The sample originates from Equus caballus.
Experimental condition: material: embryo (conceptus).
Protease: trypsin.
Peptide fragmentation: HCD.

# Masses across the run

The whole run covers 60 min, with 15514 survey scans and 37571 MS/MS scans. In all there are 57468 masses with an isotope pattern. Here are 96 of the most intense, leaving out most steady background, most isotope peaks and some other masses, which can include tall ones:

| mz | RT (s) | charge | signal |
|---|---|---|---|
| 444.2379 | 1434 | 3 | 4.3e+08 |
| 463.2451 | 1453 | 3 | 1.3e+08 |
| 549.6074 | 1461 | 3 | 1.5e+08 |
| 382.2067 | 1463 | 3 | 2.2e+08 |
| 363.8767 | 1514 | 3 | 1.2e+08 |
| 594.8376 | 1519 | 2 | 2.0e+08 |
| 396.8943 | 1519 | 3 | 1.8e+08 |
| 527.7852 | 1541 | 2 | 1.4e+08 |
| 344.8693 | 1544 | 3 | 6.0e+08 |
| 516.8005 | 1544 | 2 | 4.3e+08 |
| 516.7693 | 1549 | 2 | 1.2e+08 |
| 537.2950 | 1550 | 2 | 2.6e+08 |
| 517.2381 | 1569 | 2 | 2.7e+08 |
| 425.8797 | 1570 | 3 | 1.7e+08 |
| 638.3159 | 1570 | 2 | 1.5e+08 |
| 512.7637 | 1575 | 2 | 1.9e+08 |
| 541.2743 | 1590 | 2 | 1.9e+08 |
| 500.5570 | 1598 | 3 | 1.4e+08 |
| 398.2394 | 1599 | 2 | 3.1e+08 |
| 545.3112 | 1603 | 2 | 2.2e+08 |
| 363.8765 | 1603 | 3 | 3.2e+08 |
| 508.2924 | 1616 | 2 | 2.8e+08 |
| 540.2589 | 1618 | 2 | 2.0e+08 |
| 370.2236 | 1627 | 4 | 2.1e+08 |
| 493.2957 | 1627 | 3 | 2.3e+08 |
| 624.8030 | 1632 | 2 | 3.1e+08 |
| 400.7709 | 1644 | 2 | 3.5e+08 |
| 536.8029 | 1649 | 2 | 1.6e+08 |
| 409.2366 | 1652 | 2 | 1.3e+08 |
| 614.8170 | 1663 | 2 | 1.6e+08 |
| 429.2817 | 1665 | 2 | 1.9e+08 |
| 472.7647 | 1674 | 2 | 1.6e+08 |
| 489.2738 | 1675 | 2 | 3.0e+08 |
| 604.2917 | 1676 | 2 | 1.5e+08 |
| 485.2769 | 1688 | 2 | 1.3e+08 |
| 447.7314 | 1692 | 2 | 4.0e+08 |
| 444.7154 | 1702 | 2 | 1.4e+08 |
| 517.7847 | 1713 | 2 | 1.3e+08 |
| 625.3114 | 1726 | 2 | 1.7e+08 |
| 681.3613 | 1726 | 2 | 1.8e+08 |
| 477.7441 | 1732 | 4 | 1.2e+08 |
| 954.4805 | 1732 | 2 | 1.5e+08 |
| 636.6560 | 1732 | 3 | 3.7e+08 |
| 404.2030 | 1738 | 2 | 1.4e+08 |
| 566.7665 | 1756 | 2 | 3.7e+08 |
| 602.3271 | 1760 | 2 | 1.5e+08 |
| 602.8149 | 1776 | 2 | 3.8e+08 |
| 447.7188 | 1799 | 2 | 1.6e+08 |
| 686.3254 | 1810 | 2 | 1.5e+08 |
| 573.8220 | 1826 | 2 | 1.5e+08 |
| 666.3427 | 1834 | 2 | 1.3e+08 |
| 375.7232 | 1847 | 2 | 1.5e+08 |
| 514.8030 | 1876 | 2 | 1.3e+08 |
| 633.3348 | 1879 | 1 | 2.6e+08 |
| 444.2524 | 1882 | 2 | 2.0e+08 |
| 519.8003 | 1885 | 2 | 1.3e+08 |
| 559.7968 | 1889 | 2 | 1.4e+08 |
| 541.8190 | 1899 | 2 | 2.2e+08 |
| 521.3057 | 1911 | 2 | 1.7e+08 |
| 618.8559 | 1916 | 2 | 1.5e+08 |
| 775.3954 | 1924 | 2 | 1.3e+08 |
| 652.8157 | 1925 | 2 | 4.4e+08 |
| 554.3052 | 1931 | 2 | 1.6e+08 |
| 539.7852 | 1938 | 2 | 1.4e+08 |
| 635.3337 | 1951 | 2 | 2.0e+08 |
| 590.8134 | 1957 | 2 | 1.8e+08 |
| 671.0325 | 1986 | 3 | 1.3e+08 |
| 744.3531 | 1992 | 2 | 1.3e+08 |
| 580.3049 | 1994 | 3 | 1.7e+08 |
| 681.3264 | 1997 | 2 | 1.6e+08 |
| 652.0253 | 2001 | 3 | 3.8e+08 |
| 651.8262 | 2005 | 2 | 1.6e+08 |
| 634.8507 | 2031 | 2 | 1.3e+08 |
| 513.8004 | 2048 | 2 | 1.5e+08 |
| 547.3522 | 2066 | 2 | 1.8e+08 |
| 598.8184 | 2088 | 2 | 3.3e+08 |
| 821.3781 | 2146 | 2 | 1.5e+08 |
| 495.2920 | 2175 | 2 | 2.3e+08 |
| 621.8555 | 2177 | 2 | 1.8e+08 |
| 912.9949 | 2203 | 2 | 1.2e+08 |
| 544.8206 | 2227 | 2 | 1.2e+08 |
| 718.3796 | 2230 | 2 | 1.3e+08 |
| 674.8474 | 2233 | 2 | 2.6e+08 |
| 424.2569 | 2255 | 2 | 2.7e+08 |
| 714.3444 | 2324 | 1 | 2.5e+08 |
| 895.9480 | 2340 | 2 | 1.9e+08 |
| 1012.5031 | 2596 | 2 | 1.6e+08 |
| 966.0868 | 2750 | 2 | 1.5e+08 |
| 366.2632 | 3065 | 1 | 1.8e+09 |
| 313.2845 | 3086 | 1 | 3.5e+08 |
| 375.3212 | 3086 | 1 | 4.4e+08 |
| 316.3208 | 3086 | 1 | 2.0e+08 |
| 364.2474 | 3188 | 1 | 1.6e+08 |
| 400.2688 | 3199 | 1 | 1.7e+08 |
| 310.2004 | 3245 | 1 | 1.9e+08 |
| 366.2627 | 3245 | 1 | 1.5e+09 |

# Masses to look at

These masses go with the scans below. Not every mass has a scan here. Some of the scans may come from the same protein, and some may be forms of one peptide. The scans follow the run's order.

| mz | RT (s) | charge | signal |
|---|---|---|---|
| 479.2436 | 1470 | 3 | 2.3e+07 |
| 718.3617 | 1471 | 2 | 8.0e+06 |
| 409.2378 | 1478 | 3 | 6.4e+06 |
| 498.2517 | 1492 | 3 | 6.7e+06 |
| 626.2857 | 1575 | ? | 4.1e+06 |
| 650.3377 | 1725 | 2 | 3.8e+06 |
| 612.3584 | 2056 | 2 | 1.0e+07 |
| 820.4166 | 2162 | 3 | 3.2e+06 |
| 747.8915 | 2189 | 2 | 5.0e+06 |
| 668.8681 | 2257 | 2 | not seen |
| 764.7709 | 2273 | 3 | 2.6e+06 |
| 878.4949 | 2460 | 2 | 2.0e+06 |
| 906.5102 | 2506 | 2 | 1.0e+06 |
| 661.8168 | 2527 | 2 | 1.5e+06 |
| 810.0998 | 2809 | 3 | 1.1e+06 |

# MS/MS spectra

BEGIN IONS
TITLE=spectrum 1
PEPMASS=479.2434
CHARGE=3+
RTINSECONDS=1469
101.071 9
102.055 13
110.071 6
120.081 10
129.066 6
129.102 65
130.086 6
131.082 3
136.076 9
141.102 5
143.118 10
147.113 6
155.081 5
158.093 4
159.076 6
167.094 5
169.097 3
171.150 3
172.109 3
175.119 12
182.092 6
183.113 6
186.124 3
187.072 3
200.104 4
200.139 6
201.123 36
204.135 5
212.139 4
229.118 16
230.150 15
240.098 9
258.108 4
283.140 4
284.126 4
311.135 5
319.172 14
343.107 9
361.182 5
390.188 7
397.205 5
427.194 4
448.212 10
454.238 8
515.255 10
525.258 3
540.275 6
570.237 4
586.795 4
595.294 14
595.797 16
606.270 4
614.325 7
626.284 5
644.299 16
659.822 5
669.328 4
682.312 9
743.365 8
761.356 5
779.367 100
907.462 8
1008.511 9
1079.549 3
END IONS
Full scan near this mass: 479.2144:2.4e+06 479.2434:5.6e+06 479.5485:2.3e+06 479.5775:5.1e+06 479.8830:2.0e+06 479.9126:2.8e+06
Match: VEQATKPSFESGR - confident, 99%
Source protein: RNA binding motif protein X-linked (RBMX, A0A3Q2HGZ8)
Explained peaks:
175.119: y1 +R
319.172: y3 +SG
448.212: y4 +E
682.312: y6 +SF
779.367: y7 +P
390.188: y7++
907.462: y8 +K
454.238: y8++
1008.511: y9 +T
1079.549: y10 +A
540.275: y10++
229.118: b2 +VE
158.093: y1-NH3
761.356: y7-H2O
595.797: y11-NH3++
659.822: y12-H2O++
201.123: a2
172.109: internal QA-CO
200.104: internal QA
212.139: internal TK-H2O
230.150: internal TK
240.098: internal EQ-H2O
258.108: internal EQ
101.071: immonium Q
102.055: immonium E
120.081: immonium F

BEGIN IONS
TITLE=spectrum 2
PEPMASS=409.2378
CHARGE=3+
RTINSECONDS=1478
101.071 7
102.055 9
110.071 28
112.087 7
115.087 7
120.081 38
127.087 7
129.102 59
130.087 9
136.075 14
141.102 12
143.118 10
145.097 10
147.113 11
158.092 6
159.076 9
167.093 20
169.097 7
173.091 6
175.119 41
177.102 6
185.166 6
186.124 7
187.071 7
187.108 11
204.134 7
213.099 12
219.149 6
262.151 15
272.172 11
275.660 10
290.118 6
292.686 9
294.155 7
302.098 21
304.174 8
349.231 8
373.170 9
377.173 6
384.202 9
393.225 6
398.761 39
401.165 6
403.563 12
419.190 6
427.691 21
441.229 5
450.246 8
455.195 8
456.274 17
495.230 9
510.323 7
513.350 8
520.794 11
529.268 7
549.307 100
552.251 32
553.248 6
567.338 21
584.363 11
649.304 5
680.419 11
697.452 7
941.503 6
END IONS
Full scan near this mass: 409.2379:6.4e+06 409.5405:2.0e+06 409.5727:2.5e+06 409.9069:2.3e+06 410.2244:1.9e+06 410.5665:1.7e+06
Match: KGEDVLGPVRR - confident, 99%
Source protein: Methionine--tRNA ligase, cytoplasmic (MARS1, A0A9L0SD70)
Explained peaks:
175.119: y1 +R
584.363: y5
292.686: y5++
697.452: y6 +L
349.231: y6++
398.761: y7++ +V
456.274: y8++ +D
520.794: y9++ +E
549.307: y10++ +G
186.124: b2 +KG
529.268: b5 +EDV
158.092: y1-NH3
567.338: y5-NH3
680.419: y6-NH3
169.097: b2-NH3
403.563: precursor-NH3+++
302.098: internal GED
401.165: internal GEDV
102.055: immonium E
112.087: immonium R-NH3

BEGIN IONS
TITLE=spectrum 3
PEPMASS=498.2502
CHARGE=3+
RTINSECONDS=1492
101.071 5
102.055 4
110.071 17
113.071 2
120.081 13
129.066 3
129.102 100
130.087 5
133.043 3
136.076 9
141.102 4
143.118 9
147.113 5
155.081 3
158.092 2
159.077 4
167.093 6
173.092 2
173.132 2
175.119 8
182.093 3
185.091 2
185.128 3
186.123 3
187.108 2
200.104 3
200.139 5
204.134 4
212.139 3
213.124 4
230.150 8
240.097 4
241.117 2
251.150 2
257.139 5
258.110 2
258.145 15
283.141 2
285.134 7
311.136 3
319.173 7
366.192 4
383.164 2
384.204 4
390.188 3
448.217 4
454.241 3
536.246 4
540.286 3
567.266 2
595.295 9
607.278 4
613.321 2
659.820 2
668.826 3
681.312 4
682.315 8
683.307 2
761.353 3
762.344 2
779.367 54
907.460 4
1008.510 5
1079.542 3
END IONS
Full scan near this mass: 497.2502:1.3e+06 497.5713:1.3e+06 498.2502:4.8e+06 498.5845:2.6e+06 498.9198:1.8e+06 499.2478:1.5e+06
Compared with scan 1, this peptide measures about 57.02 Da heavier. Recurring here: that scan's y6, y7, y7++, y8, y8++, y9, y10 and y10++.
Match: [+57.0215]-VEQATKPSFESGR - probable, 85%
Source protein: RNA binding motif protein X-linked (RBMX, A0A3Q2HGZ8)
Explained peaks:
175.119: y1 +R
319.173: y3 +SG
448.217: y4 +E
595.295: y5 +F
682.315: y6 +S
779.367: y7 +P
390.188: y7++
907.460: y8 +K
454.241: y8++
1008.510: y9 +T
1079.542: y10 +A
540.286: y10++
668.826: y12++ +EQ
659.820: b12++
158.092: y1-NH3
761.353: y7-H2O
762.344: y7-NH3
129.102: a1
258.145: a2
155.081: internal AT-H2O
173.092: internal AT
185.091: internal PS
200.104: internal QA
212.139: internal TK-H2O
230.150: internal TK
240.097: internal EQ-H2O
258.110: internal EQ
101.071: immonium Q
102.055: immonium E
120.081: immonium F

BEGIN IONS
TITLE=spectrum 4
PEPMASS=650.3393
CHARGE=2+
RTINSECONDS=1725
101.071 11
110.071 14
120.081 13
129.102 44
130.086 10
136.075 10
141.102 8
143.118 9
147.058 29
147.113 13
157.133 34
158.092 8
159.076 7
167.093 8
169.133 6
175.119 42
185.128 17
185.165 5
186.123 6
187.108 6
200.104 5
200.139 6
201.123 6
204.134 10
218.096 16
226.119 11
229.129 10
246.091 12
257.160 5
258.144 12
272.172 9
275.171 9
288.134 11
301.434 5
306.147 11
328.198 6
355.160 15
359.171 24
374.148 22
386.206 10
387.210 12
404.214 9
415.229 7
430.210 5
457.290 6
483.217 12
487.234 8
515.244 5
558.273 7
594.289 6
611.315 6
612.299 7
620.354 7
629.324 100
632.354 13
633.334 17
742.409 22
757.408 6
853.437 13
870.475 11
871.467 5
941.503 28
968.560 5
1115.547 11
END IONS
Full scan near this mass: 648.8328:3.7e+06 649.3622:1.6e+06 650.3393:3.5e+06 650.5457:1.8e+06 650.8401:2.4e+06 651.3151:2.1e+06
Match: no confident match

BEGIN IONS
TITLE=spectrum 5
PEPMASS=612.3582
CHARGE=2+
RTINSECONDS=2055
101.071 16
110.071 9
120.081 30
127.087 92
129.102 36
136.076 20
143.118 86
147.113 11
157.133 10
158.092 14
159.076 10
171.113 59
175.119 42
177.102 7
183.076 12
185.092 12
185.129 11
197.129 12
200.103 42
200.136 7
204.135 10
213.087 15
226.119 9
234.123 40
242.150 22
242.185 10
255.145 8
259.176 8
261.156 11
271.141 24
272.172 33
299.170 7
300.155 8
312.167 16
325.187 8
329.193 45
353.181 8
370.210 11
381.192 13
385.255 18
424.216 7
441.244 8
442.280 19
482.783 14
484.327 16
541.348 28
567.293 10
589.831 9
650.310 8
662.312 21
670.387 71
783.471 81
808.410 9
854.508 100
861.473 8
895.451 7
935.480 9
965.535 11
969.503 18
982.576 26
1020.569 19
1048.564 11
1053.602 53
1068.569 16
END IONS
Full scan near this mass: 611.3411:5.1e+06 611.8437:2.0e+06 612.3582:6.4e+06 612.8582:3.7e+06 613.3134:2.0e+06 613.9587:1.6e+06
Match: AVAQALE[+57.0215]VIPR - likely, 70%
Source protein: T-complex protein 1 subunit gamma (CCT3, F6V3D5), if the peptide is right
Explained peaks:
175.119: y1 +R
272.172: y2 +P
385.255: y3 +I
484.327: y4 +V
670.387: y5 +E[+57.0215]
783.471: y6 +L
854.508: y7 +A
982.576: y8 +Q
1053.602: y9 +A
171.113: b2 +AV
242.150: b3 +A
370.210: b4 +Q
441.244: b5 +A
158.092: y1-NH3
255.145: y2-NH3
965.535: y8-NH3
482.783: y8-H2O++
353.181: b4-NH3
424.216: b5-NH3
143.118: a2
157.133: internal AL-CO
185.129: internal AL
200.103: internal AQ
271.141: internal AQA
299.170: internal VAQ
300.155: internal LE[+57.0215]
101.071: immonium Q

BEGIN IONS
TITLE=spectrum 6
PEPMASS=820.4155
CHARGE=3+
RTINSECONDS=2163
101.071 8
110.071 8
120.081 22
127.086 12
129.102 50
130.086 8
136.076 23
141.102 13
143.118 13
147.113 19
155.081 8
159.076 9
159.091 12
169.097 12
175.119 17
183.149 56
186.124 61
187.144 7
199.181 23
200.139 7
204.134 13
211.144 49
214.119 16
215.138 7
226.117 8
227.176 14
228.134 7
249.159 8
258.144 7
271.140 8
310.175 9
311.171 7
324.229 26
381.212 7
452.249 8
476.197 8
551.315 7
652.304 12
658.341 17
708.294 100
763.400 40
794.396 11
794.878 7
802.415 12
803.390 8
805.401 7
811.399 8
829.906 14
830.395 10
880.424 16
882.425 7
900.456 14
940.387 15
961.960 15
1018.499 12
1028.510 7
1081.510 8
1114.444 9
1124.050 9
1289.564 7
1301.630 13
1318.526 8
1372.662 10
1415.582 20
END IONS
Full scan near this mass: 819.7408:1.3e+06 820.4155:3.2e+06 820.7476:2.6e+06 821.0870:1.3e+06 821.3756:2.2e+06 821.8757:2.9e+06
Match: NVPILYTASQAC[+57.0215]LQHPDVAAYK - confident, 99%
Source protein: Catenin alpha-1 (CTNNA1, A0A9L0RRN9)
Explained peaks:
147.113: y1 +K
310.175: y2 +Y
381.212: y3 +A
452.249: y4 +A
551.315: y5 +V
763.400: y7 +PD
900.456: y8 +H
1028.510: y9 +Q
1301.630: y11 +C[+57.0215]L
1372.662: y12 +A
829.906: y15++ +ASQ
880.424: y16++ +T
961.960: y17++ +Y
1018.499: y18++ +L
214.119: b2 +NV
311.171: b3 +P
129.102: y1-H2O
130.086: y1-NH3
186.124: a2
324.229: internal PIL
101.071: immonium Q
110.071: immonium H
136.076: immonium Y

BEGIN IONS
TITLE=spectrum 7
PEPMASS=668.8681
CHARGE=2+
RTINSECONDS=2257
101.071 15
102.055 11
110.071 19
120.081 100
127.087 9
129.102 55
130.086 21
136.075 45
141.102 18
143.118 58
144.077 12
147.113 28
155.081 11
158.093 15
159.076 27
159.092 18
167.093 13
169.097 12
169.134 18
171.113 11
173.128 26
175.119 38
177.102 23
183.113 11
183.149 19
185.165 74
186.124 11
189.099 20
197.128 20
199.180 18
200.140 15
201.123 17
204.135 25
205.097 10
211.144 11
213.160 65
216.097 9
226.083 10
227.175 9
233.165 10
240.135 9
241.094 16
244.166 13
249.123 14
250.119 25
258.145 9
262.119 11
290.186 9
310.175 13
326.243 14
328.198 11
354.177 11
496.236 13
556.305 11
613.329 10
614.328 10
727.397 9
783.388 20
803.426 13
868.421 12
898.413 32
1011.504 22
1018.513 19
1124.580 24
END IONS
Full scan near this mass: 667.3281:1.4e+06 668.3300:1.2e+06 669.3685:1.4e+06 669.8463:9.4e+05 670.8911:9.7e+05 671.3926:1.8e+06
Match: IVLLDSSLE[+57.0215]YK - probable, 90%
Source protein: T-complex protein 1 subunit gamma (CCT3, F6V3D5)
Explained peaks:
147.113: y1 +K
310.175: y2 +Y
496.236: y3 +E[+57.0215]
783.388: y6 +SSL
898.413: y7 +D
1011.504: y8 +L
1124.580: y9 +L
213.160: b2 +IV
326.243: b3 +L
129.102: y1-H2O
130.086: y1-NH3
185.165: a2
136.075: immonium Y

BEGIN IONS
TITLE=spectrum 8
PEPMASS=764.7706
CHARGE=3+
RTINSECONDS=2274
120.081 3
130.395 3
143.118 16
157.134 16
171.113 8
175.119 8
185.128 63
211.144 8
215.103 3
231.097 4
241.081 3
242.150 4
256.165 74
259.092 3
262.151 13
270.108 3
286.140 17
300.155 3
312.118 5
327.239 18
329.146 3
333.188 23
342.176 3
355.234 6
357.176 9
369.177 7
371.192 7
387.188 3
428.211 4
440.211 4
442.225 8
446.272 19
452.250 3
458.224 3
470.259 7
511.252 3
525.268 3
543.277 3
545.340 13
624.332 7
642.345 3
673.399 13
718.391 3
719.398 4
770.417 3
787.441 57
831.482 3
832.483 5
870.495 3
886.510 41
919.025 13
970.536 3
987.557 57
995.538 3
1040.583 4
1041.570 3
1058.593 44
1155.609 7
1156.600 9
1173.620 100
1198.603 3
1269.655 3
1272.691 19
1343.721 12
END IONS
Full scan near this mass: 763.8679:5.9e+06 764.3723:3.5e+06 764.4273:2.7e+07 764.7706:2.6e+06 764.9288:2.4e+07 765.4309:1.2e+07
Match: GLGNLPPLRPPQNPVLPVAGER with an M+1 precursor - possible, 45%; alternatively VARERGTVLLLWSSAGPRPAR - unlikely, 5%
The evidence is split between these peptides.
Source protein: Methionine--tRNA ligase, cytoplasmic (MARS1, A0A9L0SD70), if the peptide is right
Explained peaks (first sequence):
175.119: y1 +R
870.495: y16++
919.025: y17++ +P
171.113: b2 +GL
342.176: b4 +GN
832.483: b16++
143.118: a2

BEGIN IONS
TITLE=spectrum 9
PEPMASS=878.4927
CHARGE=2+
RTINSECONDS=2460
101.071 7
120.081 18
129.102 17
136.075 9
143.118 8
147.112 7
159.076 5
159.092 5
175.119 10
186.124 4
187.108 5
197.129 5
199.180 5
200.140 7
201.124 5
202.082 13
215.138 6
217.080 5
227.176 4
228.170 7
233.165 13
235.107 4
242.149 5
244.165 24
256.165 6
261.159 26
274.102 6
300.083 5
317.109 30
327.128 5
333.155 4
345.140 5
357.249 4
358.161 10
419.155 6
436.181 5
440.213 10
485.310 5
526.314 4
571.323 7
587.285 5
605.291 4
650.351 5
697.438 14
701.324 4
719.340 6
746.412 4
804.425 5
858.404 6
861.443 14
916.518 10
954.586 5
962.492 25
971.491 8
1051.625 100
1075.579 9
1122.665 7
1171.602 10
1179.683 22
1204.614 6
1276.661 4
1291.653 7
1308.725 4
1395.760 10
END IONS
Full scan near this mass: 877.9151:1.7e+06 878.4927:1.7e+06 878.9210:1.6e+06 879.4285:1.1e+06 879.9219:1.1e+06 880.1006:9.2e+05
Match: LFVSEGAPGSLPVLAAAR with an M+1 precursor - confident, 99%
Source protein: Methionine--tRNA ligase, cytoplasmic (MARS1, A0A9L0SD70)
Explained peaks:
175.119: y1 +R
697.438: y7
1051.625: y11
526.314: y11++
1122.665: y12 +A
1179.683: y13 +G
1308.725: y14 +E
1395.760: y15 +S
261.159: b2 +LF
233.165: a2
256.165: internal LAA
274.102: internal SEG
345.140: internal SEGA
120.081: immonium F

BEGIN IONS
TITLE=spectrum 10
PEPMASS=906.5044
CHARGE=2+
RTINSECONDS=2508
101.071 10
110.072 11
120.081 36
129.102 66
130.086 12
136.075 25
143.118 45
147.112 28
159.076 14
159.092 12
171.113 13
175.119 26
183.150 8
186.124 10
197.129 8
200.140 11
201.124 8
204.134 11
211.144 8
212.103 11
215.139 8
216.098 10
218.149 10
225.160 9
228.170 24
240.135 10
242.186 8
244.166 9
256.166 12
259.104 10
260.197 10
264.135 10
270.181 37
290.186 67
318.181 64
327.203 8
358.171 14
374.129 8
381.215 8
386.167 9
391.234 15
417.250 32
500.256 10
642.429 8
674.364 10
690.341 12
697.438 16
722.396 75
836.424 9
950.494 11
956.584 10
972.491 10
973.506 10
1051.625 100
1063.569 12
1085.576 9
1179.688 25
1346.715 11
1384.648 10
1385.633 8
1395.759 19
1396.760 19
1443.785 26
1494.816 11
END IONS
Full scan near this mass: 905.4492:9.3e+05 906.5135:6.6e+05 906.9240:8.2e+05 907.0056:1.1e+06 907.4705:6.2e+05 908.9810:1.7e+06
Match: [+57.0215]-LFVSEGAPGSLPVLAAAR - possible, 40%
Source protein: Methionine--tRNA ligase, cytoplasmic (MARS1, A0A9L0SD70), if the peptide is right
Explained peaks:
175.119: y1 +R
697.438: y7
1051.625: y11
1179.688: y13 +GA
1395.759: y15 +SE
1494.816: y16 +V
171.113: b1 +[+57.0215]-L
318.181: b2 +F
417.250: b3 +V
690.341: b6 +SEG
143.118: a1
290.186: a2
256.166: internal LAA
327.203: internal LAAA
120.081: immonium F
1396.760: y15 isotope

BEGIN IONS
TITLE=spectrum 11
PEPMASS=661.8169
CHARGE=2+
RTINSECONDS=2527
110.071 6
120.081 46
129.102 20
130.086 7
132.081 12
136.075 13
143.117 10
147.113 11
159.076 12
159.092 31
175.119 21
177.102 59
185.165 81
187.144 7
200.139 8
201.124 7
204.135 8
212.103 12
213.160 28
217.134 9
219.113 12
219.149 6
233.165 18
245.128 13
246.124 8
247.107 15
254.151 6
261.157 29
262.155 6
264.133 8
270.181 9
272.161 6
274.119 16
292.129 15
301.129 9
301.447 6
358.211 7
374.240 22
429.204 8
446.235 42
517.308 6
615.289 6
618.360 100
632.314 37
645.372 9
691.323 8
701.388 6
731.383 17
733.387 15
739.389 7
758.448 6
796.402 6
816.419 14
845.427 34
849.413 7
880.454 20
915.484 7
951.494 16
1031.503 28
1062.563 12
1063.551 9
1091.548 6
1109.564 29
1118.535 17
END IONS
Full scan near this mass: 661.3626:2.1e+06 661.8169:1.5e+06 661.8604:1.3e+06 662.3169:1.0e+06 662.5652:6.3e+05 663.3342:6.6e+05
Match: [+57.0215]-FSWNVWPSSR - probable, 85%
Source protein: Protein transport protein SEC23 (SEC23B, A0A9L0T0U2)
Explained peaks:
175.119: y1 +R
446.235: y4 +PSS
632.314: y5 +W
731.383: y6 +V
845.427: y7 +N
1031.503: y8 +W
1118.535: y9 +S
292.129: b2 +[+57.0215]-FS
691.323: b5 +WNV
429.204: y4-NH3
615.289: y5-NH3
274.119: b2-H2O
177.102: a1
264.133: a2
120.081: immonium F
159.092: immonium W

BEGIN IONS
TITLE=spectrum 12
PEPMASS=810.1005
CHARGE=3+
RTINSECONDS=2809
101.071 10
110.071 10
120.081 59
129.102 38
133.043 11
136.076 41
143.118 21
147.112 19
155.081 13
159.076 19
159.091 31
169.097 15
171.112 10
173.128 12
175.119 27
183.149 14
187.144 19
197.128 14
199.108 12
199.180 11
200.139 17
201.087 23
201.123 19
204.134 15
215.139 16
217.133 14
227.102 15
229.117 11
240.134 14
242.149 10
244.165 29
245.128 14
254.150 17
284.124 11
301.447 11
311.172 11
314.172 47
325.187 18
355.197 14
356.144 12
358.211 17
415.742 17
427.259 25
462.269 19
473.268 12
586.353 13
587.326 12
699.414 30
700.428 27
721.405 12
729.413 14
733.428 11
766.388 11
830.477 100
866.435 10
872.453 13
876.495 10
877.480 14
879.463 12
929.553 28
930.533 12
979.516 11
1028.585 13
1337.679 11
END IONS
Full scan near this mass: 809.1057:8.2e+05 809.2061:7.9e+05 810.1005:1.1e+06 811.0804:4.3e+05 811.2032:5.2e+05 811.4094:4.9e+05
Match: AELLISTVGPEEC[+57.0215]VVPFLTQPK with an M+1 precursor - probable, 90%
Source protein: Methionine--tRNA ligase, cytoplasmic (MARS1, A0A9L0SD70)
Explained peaks:
147.112: y1 +K
244.165: y2 +P
473.268: y4 +TQ
586.353: y5 +L
733.428: y6 +F
830.477: y7 +P
415.742: y7++
929.553: y8 +V
201.087: b2 +AE
314.172: b3 +L
427.259: b4 +L
129.102: y1-H2O
355.197: y3-NH3
358.211: y6-H2O++
254.150: internal VGP
284.124: internal GPE
356.144: internal PEE
101.071: immonium Q
120.081: immonium F
133.043: immonium C(cam)

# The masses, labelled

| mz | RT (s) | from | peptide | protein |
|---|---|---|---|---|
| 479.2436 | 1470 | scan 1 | VEQATKPSFESGR | RBMX |
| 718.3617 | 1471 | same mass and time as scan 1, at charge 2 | VEQATKPSFESGR | RBMX |
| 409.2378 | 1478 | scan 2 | KGEDVLGPVRR | MARS1 |
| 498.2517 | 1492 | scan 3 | [+57.0215]-VEQATKPSFESGR | RBMX |
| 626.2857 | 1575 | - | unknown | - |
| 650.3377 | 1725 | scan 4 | unknown | - |
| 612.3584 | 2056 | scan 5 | AVAQALE[+57.0215]VIPR (uncertain) | CCT3, if the peptide is right |
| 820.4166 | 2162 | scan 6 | NVPILYTASQAC[+57.0215]LQHPDVAAYK | CTNNA1 |
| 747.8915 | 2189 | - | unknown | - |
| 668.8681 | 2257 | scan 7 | IVLLDSSLE[+57.0215]YK | CCT3 |
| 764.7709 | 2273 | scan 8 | GLGNLPPLRPPQNPVLPVAGER with an M+1 precursor (only a guess) | MARS1, if the peptide is right |
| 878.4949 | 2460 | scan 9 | LFVSEGAPGSLPVLAAAR with an M+1 precursor | MARS1 |
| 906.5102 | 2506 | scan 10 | [+57.0215]-LFVSEGAPGSLPVLAAAR (only a guess) | MARS1, if the peptide is right |
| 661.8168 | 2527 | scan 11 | [+57.0215]-FSWNVWPSSR | SEC23B |
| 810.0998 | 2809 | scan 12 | AELLISTVGPEEC[+57.0215]VVPFLTQPK with an M+1 precursor | MARS1 |

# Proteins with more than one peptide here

- Scans 2, 9 and 12: 3 peptides of Methionine--tRNA ligase, cytoplasmic (MARS1, A0A9L0SD70). These scans cover residues 3-20, 26-47 and 109-119 of its 938 residues. Scans 8 and 10 may belong here too.